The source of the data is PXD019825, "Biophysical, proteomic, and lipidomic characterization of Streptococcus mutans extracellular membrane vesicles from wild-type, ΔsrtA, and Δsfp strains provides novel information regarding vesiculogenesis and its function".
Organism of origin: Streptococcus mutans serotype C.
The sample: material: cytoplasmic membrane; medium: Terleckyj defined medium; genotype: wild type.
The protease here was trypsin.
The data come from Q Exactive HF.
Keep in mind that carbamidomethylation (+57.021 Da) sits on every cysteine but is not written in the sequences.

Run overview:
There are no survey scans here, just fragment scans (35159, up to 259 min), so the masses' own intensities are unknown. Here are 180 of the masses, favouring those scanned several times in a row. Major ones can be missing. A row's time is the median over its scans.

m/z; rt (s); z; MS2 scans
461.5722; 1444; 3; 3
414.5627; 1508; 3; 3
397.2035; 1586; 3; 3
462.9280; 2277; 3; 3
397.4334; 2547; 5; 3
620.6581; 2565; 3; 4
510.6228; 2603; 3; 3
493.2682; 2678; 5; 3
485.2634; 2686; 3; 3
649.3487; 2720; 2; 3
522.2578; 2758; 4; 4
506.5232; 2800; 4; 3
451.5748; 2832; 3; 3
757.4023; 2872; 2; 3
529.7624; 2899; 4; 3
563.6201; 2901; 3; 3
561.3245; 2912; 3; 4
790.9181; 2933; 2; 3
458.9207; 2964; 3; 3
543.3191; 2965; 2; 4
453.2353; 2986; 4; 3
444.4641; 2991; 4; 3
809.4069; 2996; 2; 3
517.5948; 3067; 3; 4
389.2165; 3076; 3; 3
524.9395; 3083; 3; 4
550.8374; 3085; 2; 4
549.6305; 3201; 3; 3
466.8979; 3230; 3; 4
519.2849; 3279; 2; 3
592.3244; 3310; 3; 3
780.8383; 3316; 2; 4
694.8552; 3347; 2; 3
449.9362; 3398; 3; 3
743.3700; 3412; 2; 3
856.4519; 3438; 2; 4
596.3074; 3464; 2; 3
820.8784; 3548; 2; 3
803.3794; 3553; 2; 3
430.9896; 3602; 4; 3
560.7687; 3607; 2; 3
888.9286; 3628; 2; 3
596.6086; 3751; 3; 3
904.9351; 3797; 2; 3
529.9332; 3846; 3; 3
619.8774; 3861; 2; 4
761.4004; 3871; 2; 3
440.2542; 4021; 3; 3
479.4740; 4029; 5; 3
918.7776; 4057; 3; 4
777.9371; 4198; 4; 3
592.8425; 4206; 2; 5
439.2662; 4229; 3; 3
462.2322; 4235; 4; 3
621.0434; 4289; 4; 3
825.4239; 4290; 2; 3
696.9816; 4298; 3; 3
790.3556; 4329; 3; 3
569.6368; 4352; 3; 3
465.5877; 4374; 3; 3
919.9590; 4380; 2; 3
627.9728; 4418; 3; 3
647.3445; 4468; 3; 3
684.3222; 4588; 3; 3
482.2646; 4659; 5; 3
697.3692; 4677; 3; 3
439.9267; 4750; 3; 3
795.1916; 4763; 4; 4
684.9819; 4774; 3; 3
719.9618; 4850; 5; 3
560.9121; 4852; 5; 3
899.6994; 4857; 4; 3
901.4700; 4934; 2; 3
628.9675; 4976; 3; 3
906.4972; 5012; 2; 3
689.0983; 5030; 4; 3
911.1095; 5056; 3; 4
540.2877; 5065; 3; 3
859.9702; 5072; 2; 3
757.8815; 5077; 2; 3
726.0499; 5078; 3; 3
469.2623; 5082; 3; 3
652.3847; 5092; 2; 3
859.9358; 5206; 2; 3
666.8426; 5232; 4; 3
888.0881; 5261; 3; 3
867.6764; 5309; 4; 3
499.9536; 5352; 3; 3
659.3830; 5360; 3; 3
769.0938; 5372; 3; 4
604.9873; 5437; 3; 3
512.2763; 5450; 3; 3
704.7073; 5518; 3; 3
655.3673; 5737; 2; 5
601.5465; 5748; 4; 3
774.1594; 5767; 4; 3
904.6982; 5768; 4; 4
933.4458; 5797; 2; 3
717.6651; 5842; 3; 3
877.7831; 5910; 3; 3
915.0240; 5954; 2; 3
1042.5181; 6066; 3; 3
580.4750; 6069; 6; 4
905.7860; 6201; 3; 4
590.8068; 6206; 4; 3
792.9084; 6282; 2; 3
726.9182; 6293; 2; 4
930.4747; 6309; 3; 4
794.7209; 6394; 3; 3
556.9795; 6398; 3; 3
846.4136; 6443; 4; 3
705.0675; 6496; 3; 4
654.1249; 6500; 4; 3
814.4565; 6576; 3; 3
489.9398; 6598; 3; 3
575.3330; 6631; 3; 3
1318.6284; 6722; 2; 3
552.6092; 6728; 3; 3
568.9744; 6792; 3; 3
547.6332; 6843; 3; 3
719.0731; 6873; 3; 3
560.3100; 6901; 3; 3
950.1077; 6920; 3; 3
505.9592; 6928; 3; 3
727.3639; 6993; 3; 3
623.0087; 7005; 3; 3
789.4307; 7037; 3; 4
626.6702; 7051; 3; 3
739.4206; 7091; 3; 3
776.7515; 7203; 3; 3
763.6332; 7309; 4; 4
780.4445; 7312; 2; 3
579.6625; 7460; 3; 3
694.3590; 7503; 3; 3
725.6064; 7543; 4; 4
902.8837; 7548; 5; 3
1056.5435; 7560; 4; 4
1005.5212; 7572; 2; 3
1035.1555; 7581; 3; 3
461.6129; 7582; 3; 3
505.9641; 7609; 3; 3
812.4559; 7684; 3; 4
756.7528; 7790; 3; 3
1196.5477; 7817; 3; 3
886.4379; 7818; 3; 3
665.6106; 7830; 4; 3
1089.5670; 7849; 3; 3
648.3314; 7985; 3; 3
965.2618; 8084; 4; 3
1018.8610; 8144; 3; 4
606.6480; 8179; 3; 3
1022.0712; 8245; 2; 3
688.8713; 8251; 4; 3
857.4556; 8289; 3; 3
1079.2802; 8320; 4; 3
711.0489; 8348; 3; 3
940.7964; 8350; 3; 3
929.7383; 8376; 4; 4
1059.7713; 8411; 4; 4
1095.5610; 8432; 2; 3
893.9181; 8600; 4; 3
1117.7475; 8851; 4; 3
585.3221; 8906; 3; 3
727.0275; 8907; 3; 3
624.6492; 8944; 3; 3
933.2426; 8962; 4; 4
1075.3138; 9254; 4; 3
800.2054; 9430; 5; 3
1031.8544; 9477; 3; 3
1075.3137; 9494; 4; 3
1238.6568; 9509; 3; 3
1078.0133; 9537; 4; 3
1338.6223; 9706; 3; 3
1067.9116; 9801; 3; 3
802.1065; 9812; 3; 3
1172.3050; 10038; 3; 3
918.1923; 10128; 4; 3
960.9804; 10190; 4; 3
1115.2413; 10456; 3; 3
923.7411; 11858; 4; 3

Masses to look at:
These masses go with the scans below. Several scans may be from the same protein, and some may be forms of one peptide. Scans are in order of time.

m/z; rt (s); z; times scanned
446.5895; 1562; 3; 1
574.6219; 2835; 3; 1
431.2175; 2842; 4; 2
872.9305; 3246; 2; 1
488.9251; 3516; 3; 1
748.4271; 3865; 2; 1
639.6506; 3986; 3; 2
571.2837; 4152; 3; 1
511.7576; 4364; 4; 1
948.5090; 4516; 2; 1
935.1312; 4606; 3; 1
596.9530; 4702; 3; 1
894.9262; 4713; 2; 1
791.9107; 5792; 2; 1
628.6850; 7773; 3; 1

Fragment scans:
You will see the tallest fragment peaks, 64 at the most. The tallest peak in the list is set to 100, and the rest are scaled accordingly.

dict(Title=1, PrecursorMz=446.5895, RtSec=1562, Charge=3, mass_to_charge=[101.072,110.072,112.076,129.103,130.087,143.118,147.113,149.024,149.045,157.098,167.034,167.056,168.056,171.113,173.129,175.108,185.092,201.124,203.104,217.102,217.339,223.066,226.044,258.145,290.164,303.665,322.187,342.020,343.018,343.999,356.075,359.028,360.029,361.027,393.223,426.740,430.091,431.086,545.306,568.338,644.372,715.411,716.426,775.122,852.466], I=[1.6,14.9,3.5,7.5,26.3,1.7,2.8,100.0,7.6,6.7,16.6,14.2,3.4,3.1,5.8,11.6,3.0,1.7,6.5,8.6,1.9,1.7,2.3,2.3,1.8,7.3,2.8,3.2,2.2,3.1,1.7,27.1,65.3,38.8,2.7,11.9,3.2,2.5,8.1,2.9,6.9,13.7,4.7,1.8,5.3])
Peak identities: 101.072 -> Q immonium, 110.072 -> H immonium, 129.103 -> y1-H2O, 130.087 -> y1-NH3, 147.113 -> y1, 175.108 -> a2, 185.092 -> b2-H2O, 203.104 -> b2, 258.145 -> y2-NH3, 322.187 -> internal ALH, 393.223 -> internal ALHA, 426.740 -> y8 2+, 545.306 -> y5, 568.338 -> y11 2+, 644.372 -> y6, 715.411 -> y7, 852.466 -> y8
Proposed peptides:
- TTVALHAVAQAQK (very strong)
Protein: Protein RecA (recA, P27624)

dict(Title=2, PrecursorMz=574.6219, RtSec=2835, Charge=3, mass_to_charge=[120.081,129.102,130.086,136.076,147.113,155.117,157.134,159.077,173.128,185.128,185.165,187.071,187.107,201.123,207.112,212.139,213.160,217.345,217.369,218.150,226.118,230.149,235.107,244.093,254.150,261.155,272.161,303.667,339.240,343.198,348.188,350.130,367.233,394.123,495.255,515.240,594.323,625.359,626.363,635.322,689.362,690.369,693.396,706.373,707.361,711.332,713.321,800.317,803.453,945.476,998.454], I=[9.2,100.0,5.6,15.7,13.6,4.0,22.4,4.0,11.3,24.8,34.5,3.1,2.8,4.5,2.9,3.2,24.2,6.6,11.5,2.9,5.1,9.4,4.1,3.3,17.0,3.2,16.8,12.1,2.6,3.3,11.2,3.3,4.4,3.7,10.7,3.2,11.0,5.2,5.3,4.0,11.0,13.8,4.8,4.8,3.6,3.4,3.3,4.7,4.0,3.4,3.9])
Peak identities: 120.081 -> F immonium, 129.102 -> y1-H2O, 130.086 -> y1-NH3, 147.113 -> y1, 212.139 -> b2-H2O, 230.149 -> b2, 261.155 -> y2, 348.188 -> y3, 495.255 -> y4, 515.240 -> b9 2+, 594.323 -> y5, 693.396 -> y6, 711.332 -> y12 2+, 945.476 -> y8
Proposed peptides:
- TKADVDFDHVVFSNK (very strong)
Protein: Carbohydrate-binding domain-containing protein (SMU_63c, Q8DWI5)

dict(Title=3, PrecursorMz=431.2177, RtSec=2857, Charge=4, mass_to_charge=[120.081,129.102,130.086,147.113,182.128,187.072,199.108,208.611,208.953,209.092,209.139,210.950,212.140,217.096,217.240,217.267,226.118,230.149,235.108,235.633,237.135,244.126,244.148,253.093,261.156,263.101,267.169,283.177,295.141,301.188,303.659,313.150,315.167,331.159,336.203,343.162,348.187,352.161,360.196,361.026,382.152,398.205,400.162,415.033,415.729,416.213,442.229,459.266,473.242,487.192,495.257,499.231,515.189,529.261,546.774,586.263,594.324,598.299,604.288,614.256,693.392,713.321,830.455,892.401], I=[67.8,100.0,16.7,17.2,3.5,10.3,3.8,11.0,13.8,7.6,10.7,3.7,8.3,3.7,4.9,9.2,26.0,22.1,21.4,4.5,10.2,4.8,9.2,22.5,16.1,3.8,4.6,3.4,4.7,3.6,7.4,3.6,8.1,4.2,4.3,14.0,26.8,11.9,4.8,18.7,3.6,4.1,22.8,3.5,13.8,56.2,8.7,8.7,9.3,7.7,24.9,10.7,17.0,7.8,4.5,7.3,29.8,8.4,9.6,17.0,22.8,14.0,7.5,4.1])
Same neutral mass as scan 2, at another charge and at about the same time. Shared peaks include that scan's b2, y1, y2, y3, y4, y5 and y6.
Peak identities: 120.081 -> F immonium, 129.102 -> y1-H2O, 130.086 -> y1-NH3, 147.113 -> y1, 187.072 -> internal AD, 208.611 -> b4 2+, 209.139 -> internal HV-CO, 212.140 -> b2-H2O, 217.096 -> internal FS-H2O, 230.149 -> b2, 235.108 -> internal FS, 237.135 -> internal HV, 244.126 -> y2-NH3, 253.093 -> internal DH, 261.156 -> y2, 263.101 -> internal DF, 283.177 -> b3-H2O, 301.188 -> b3, 315.167 -> internal KAD, 331.159 -> y3-NH3, 336.203 -> internal HVV, 348.187 -> y3, 352.161 -> internal DHV, 398.205 -> b4-H2O, 400.162 -> internal FDH, 415.729 -> y7 2+, 416.213 -> b4, 473.242 -> y8 2+, 495.257 -> y4, 499.231 -> internal FDHV, 515.189 -> internal DFDH, 546.774 -> y9 2+, 594.324 -> y5, 604.288 -> y10 2+, 693.392 -> y6, 830.455 -> y7, 892.401 -> b8
Proposed peptides:
- TKADVDFDHVVFSNK (very strong)
Protein: Carbohydrate-binding domain-containing protein (SMU_63c, Q8DWI5)

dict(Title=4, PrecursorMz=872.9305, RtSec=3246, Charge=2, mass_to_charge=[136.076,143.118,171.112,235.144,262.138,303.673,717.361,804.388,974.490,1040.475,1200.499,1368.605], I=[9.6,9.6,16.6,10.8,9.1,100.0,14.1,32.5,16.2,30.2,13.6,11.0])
Peak identities: 143.118 -> a2, 171.112 -> b2, 262.138 -> y2, 717.361 -> y6, 804.388 -> y7, 974.490 -> y9
Proposed peptides:
- VAVSDNGQGISPNMIDK (strong)
Protein: Sensor protein LytS (lytS, Q8DVB6)

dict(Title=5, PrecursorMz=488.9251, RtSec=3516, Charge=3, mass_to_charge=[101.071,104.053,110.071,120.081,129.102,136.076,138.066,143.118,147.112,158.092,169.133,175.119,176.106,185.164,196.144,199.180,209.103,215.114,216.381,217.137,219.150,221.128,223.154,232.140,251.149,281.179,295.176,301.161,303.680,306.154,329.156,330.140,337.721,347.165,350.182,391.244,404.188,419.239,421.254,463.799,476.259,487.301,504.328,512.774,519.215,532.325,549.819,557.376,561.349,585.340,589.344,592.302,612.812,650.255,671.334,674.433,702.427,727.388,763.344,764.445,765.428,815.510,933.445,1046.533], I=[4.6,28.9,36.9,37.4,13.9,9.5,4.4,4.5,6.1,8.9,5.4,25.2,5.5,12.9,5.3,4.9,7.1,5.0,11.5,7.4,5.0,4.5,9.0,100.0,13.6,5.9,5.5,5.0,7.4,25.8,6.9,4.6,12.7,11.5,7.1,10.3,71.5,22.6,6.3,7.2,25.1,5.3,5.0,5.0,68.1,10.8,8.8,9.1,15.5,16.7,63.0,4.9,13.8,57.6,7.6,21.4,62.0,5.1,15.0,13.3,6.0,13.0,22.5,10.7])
Peak identities: -
Proposed peptides: unknown

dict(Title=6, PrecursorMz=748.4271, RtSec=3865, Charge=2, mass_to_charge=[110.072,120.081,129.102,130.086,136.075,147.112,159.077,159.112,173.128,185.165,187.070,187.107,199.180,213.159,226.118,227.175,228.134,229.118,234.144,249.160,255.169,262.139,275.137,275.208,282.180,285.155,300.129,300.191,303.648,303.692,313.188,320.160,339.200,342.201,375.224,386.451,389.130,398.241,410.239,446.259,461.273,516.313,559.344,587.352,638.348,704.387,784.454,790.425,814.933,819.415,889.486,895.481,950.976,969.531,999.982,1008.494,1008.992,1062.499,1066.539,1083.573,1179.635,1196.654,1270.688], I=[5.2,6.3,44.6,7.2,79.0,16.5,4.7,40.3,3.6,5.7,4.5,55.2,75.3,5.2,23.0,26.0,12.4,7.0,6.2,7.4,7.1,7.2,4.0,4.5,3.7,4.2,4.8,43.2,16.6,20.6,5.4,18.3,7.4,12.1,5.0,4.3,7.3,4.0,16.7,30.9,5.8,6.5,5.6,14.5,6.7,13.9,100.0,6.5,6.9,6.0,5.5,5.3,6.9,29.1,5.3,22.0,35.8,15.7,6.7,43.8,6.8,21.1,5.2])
Peak identities: 129.102 -> y1-H2O, 130.086 -> y1-NH3, 147.112 -> y1, 159.112 -> a2, 185.165 -> internal VI-CO, 187.107 -> b2, 199.180 -> internal IL-CO, 213.159 -> internal VI, 226.118 -> internal QP, 227.175 -> internal IL, 228.134 -> internal LN, 229.118 -> internal LD, 262.139 -> y2, 282.180 -> b3-H2O, 285.155 -> internal LNG, 300.129 -> internal NGQ, 300.191 -> b3, 313.188 -> internal QIA, 339.200 -> internal PQI, 375.224 -> y3, 398.241 -> internal ILNG, 410.239 -> internal PQIA, 446.259 -> y4, 559.344 -> y5, 638.348 -> internal PQIALD, 784.454 -> y7, 895.481 -> y8-NH3, 969.531 -> y9, 1083.573 -> y10, 1179.635 -> y11-NH3, 1196.654 -> y11
Proposed peptides:
- SVILNGQPQIALDK (very strong)
Protein: Sensor protein LytS (lytS, Q8DVB6)

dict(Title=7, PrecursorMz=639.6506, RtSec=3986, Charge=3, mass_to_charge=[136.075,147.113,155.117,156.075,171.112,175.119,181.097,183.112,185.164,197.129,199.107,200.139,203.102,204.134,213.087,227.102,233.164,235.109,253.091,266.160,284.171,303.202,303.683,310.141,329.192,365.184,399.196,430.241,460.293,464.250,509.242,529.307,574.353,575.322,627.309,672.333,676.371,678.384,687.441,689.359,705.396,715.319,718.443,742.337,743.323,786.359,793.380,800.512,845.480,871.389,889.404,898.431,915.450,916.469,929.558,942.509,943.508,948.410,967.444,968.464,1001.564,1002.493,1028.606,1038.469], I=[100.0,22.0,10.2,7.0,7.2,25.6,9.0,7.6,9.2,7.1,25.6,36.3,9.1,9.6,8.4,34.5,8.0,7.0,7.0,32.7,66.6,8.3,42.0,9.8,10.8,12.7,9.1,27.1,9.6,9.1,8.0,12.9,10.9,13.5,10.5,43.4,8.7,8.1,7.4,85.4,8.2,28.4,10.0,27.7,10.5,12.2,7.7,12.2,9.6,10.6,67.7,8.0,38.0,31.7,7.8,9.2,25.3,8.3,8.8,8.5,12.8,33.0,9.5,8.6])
Peak identities: 147.113 -> y1, 266.160 -> y2-H2O, 284.171 -> y2, 399.196 -> y3, 460.293 -> b4, 575.322 -> b5, 627.309 -> y5, 672.333 -> b6-NH3, 689.359 -> b6, 742.337 -> y6, 871.389 -> y7-H2O, 889.404 -> y7, 898.431 -> b8-NH3, 915.450 -> b8, 1002.493 -> y8
Proposed peptides:
- KFLADNPEIFDDIDHK (very strong)
Protein: Protein RecA (recA, P27624)

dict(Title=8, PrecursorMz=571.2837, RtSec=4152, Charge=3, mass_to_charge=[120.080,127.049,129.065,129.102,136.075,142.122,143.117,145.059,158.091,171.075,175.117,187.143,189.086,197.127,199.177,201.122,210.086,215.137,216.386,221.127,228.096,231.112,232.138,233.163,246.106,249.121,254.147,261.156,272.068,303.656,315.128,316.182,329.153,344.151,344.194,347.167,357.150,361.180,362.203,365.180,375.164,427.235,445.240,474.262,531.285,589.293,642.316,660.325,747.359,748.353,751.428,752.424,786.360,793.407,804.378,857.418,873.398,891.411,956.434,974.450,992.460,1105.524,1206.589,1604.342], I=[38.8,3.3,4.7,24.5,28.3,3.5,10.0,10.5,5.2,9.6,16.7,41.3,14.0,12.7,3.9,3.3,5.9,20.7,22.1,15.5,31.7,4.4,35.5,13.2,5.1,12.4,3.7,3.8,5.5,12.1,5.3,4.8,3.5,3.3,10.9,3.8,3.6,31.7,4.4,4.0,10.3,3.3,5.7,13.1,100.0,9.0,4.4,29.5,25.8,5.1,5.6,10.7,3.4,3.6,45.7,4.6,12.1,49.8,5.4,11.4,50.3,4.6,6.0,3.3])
Peak identities: 120.080 -> F immonium, 127.049 -> b2-H2O, 145.059 -> b2, 158.091 -> y1-NH3, 171.075 -> internal ST-H2O, 175.117 -> y1, 187.143 -> internal IT-CO, 189.086 -> internal ST, 197.127 -> internal IT-H2O, 215.137 -> internal IT, 221.127 -> internal TF-CO, 228.096 -> b3-H2O, 231.112 -> internal TF-H2O, 232.138 -> y2, 233.163 -> internal FI-CO, 246.106 -> b3, 249.121 -> internal TF, 261.156 -> internal FI, 316.182 -> internal TIT, 344.151 -> y3-NH3, 344.194 -> internal TFI-H2O, 361.180 -> y3, 362.203 -> internal TFI, 365.180 -> y7-H2O 2+, 375.164 -> b4-H2O, 474.262 -> y4, 531.285 -> y5, 589.293 -> b6-H2O, 642.316 -> y6-H2O, 660.325 -> y6, 747.359 -> y7, 786.360 -> y8-H2O, 804.378 -> y8, 873.398 -> y9-H2O, 891.411 -> y9, 974.450 -> y10-H2O, 992.460 -> y10, 1206.589 -> y12
Proposed peptides:
- GSTFITITSGSEGIEGR (strong)
Protein: Carbohydrate-binding domain-containing protein (SMU_63c, Q8DWI5)

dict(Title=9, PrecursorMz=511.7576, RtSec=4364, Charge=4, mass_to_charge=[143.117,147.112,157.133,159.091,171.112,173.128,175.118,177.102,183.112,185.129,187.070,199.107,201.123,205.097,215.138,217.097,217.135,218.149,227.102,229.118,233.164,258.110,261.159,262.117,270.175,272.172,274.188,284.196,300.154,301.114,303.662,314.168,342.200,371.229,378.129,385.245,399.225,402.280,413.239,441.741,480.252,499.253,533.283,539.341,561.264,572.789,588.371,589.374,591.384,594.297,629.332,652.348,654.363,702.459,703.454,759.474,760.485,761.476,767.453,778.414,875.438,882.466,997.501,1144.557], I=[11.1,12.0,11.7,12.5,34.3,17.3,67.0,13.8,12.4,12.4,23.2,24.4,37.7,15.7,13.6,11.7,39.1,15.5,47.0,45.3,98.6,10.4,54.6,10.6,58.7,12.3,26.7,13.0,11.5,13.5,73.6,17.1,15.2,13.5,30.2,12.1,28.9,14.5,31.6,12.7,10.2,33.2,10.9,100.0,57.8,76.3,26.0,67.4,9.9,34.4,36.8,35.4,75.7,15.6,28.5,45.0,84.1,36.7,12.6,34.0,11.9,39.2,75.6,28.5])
Peak identities: 157.133 -> internal LA-CO, 175.118 -> y1, 185.129 -> internal LA, 187.070 -> internal AD, 199.107 -> internal PE-CO, 201.123 -> internal DI-CO, 227.102 -> internal PE, 229.118 -> internal DI, 233.164 -> a2, 261.159 -> b2, 270.175 -> y4 2+, 274.188 -> y2, 300.154 -> internal LAD, 301.114 -> internal ADN, 378.129 -> internal FDD, 402.280 -> y3, 441.741 -> y7 2+, 480.252 -> internal DHKV, 499.253 -> y8 2+, 539.341 -> y4, 561.264 -> b5, 572.789 -> y9 2+, 629.332 -> y10 2+, 654.363 -> y5, 767.453 -> y6, 882.466 -> y7, 997.501 -> y8, 1144.557 -> y9
Proposed peptides:
- FLADNPEIFDDIDHKVR (very strong)
Protein: Protein RecA (recA, P27624)

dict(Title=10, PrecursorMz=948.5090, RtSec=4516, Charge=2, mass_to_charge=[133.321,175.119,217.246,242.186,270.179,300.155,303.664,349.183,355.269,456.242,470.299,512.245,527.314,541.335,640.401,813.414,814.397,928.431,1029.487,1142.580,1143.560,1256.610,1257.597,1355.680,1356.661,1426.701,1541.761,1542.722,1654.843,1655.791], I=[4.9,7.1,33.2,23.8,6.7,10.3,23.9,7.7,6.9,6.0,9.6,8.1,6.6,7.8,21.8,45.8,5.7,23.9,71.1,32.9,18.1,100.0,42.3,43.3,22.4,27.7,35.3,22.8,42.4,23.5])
Peak identities: 175.119 -> y1, 242.186 -> b2, 300.155 -> internal LDA, 349.183 -> y3, 355.269 -> b3, 470.299 -> b4, 512.245 -> y4, 541.335 -> b5, 640.401 -> b6, 813.414 -> y7, 928.431 -> y8, 1029.487 -> y9, 1142.580 -> y10, 1256.610 -> y11, 1355.680 -> y12, 1426.701 -> y13, 1541.761 -> y14, 1654.843 -> y15
Proposed peptides:
- LKLDAVNLTDSTLYSSR (very strong)
Protein: Carbohydrate-binding domain-containing protein (SMU_63c, Q8DWI5)

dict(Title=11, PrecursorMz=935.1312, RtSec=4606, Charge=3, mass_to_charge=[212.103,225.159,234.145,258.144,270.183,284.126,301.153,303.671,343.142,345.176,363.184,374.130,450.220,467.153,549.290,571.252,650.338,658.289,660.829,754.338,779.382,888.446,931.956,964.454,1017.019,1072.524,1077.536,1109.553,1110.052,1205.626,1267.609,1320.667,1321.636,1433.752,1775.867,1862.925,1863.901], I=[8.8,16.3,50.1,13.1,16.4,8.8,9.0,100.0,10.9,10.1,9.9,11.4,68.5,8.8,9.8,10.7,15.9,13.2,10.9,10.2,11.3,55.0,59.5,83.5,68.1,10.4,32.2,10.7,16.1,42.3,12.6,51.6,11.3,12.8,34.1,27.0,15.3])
Compared with scan 4, the neutral mass is about 1058.53 Da heavier. Moved by the same mass: scan 4's y2 to 1320.667 (y12 here), y6 to 1775.867 (y16 here), y7 to 1862.925 (y17 here).
Peak identities: 212.103 -> internal PN, 234.145 -> y2, 258.144 -> internal AVS, 270.183 -> b3, 343.142 -> internal PNM, 345.176 -> y3-H2O, 363.184 -> y3, 374.130 -> internal SDNG, 450.220 -> y4, 549.290 -> y5, 571.252 -> internal PNMID, 650.338 -> y6, 660.829 -> y12 2+, 754.338 -> b8-NH3, 779.382 -> y7, 888.446 -> y16 2+, 931.956 -> y17 2+, 964.454 -> y9, 1017.019 -> y19 2+, 1072.524 -> y20-NH3 2+, 1077.536 -> y10, 1109.553 -> y21 2+, 1110.052 -> y21 2+ isotope, 1205.626 -> y11, 1267.609 -> y24 2+, 1320.667 -> y12, 1433.752 -> y13, 1775.867 -> y16, 1862.925 -> y17
Proposed peptides:
- VAVSDNGQGISPNMIDKLGQETVSESK (very strong)
Protein: Sensor protein LytS (lytS, Q8DVB6)

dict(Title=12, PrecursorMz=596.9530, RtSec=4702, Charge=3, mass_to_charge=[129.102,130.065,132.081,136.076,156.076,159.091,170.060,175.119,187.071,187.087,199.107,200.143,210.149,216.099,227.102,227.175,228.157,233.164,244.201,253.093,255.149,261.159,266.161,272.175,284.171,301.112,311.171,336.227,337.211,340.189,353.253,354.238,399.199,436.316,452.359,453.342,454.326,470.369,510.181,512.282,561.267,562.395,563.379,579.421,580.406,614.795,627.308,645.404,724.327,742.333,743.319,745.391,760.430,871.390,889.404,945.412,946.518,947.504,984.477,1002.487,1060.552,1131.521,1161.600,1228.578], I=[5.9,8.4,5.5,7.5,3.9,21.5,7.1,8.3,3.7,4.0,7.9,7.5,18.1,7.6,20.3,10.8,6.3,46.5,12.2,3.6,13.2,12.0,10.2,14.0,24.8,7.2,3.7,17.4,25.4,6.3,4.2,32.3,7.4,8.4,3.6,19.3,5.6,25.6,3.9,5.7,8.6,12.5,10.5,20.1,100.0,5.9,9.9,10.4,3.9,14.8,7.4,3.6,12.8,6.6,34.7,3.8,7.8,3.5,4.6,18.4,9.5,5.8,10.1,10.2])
Compared with scan 7, this peptide measures about 128.09 Da lighter. Recurring here: scan 7's y2, y3, y5, y6, y7 and y8. Shifted by that mass: that scan's b6 to 561.267 (b5 here).
Peak identities: 129.102 -> y1-H2O, 233.164 -> a2, 261.159 -> b2, 266.161 -> y2-H2O, 284.171 -> y2, 301.112 -> internal ADN, 340.189 -> internal PEI, 399.199 -> y3, 512.282 -> y4, 561.267 -> b5, 614.795 -> y10 2+, 627.308 -> y5, 724.327 -> y6-H2O, 742.333 -> y6, 871.390 -> y7-H2O, 889.404 -> y7, 984.477 -> y8-H2O, 1002.487 -> y8, 1131.521 -> y9, 1228.578 -> y10
Proposed peptides:
- FLADNPEIFDDIDHK (very strong)
Protein: Protein RecA (recA, P27624)
Likely co-fragmented peptide: WLGGTLTNWDTIQKR (3+), giving 175.119 -> y1, 645.404 -> y5, 760.430 -> y6, 1060.552 -> y8, 1161.600 -> y9

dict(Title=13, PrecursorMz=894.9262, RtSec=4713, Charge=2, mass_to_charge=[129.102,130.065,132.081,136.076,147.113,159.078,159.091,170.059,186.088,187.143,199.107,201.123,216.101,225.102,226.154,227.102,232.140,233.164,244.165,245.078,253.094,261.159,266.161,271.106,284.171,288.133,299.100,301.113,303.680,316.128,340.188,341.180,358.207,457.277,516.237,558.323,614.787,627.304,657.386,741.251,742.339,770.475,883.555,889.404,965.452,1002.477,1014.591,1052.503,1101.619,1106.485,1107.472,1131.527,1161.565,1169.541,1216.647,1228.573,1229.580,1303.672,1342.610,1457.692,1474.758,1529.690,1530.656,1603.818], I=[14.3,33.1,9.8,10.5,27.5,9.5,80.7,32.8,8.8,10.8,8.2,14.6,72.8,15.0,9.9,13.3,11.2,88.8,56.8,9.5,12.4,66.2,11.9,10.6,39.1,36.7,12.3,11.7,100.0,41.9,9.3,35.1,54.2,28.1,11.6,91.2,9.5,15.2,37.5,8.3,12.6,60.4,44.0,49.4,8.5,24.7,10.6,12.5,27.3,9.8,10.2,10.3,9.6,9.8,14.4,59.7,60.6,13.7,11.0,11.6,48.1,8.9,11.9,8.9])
Same neutral mass as scan 12, in a different charge state and at about the same time. Shared peaks include that scan's y2, y5, y6, y7, y8, y9, y10 and y10 2+.
Peak identities: 129.102 -> y1-H2O, 147.113 -> y1, 233.164 -> a2, 261.159 -> b2, 266.161 -> y2-H2O, 284.171 -> y2, 301.113 -> internal ADN, 340.188 -> internal PEI, 614.787 -> y10 2+, 627.304 -> y5, 742.339 -> y6, 889.404 -> y7, 1002.477 -> y8, 1131.527 -> y9, 1228.573 -> y10, 1229.580 -> y10 isotope, 1342.610 -> y11
Proposed peptides:
- FLADNPEIFDDIDHK (very strong)
Protein: Protein RecA (recA, P27624)

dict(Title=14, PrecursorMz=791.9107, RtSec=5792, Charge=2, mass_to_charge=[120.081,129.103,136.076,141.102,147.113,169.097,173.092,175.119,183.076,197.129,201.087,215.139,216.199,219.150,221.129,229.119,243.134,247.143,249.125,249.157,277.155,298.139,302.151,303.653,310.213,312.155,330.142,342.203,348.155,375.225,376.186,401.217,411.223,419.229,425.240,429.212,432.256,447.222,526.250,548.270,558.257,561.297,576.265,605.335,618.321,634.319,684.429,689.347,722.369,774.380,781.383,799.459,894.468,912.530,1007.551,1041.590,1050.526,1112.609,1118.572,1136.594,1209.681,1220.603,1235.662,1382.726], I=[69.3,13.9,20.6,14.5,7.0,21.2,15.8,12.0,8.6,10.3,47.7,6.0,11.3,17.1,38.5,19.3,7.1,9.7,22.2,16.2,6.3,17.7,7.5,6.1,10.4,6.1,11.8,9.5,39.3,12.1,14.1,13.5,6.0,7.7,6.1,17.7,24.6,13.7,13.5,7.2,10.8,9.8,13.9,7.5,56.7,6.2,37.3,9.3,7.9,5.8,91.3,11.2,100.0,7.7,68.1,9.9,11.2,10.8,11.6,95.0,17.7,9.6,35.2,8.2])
Peak identities: 120.081 -> F immonium, 136.076 -> Y immonium, 173.092 -> a2, 175.119 -> y1, 183.076 -> b2-H2O, 201.087 -> b2, 215.139 -> internal EI-CO, 219.150 -> internal FV-CO, 229.119 -> internal VE, 243.134 -> internal EI, 247.143 -> internal FV, 330.142 -> b3-H2O, 342.203 -> internal VEI, 348.155 -> b3, 376.186 -> internal FVE, 419.229 -> a4, 429.212 -> b4-H2O, 432.256 -> y4, 447.222 -> b4, 548.270 -> a5, 558.257 -> b5-H2O, 561.297 -> y5, 576.265 -> b5, 618.321 -> y6, 689.347 -> b6, 781.383 -> y7, 894.468 -> y8, 1007.551 -> y9, 1136.594 -> y10, 1235.662 -> y11, 1382.726 -> y12
Proposed peptides:
- EAFVEIIYGEGISR (very strong)
Protein: Protein RecA (recA, P27624)
Likely co-fragmented peptide: YIDNKITMAIPAEIDPVIVEK (3+), giving 147.113 -> y1, 277.155 -> b2, 375.225 -> y3, 634.319 -> b5, 684.429 -> y6, 799.459 -> y7, 1050.526 -> b9

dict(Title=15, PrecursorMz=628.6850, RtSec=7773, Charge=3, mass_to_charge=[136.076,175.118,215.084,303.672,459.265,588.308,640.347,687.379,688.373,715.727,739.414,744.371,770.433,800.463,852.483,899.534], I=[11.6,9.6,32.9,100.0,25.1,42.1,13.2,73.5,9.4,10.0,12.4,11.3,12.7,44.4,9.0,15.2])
Peak identities: 175.118 -> y1, 215.084 -> b2-H2O, 459.265 -> y4, 588.308 -> y5, 640.347 -> internal PPFGLQ, 687.379 -> y6, 744.371 -> b7, 800.463 -> y7, 899.534 -> y8
Proposed peptides:
- MTLPPFGLQVLVENAVR (strong)
Protein: Sensor protein LytS (lytS, Q8DVB6)

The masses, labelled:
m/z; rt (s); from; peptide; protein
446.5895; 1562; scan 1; TTVALHAVAQAQK; recA
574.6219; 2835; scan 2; TKADVDFDHVVFSNK; Carbohydrate-binding domain-containing protein (Q8DWI5)
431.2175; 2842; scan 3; TKADVDFDHVVFSNK; Carbohydrate-binding domain-containing protein (Q8DWI5)
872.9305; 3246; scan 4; VAVSDNGQGISPNMIDK; lytS
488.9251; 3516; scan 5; unknown; -
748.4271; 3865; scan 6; SVILNGQPQIALDK; lytS
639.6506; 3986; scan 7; KFLADNPEIFDDIDHK; recA
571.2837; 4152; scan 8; GSTFITITSGSEGIEGR; Carbohydrate-binding domain-containing protein (Q8DWI5)
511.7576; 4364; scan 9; FLADNPEIFDDIDHKVR; recA
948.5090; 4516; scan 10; LKLDAVNLTDSTLYSSR; Carbohydrate-binding domain-containing protein (Q8DWI5)
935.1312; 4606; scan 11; VAVSDNGQGISPNMIDKLGQETVSESK; lytS
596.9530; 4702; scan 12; FLADNPEIFDDIDHK; recA
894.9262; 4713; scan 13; FLADNPEIFDDIDHK; recA
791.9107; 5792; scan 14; EAFVEIIYGEGISR; recA
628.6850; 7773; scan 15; MTLPPFGLQVLVENAVR; lytS

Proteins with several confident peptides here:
- Scans 1, 7, 9, 12, 13 and 14: 5 peptides of Protein RecA (recA, P27624). These scans cover residues 86-98, 274-287 and 324-341 of its 383 residues.
- Scans 2, 3, 8 and 10: 3 peptides of Carbohydrate-binding domain-containing protein (SMU_63c, Q8DWI5). These scans cover residues 229-245, 374-390 and 537-551 of its 613 residues.
- Scans 4, 6, 11 and 15: 4 peptides of Sensor protein LytS (lytS, Q8DVB6). These scans cover residues 284-297, 462-478 and 503-529 of its 580 residues.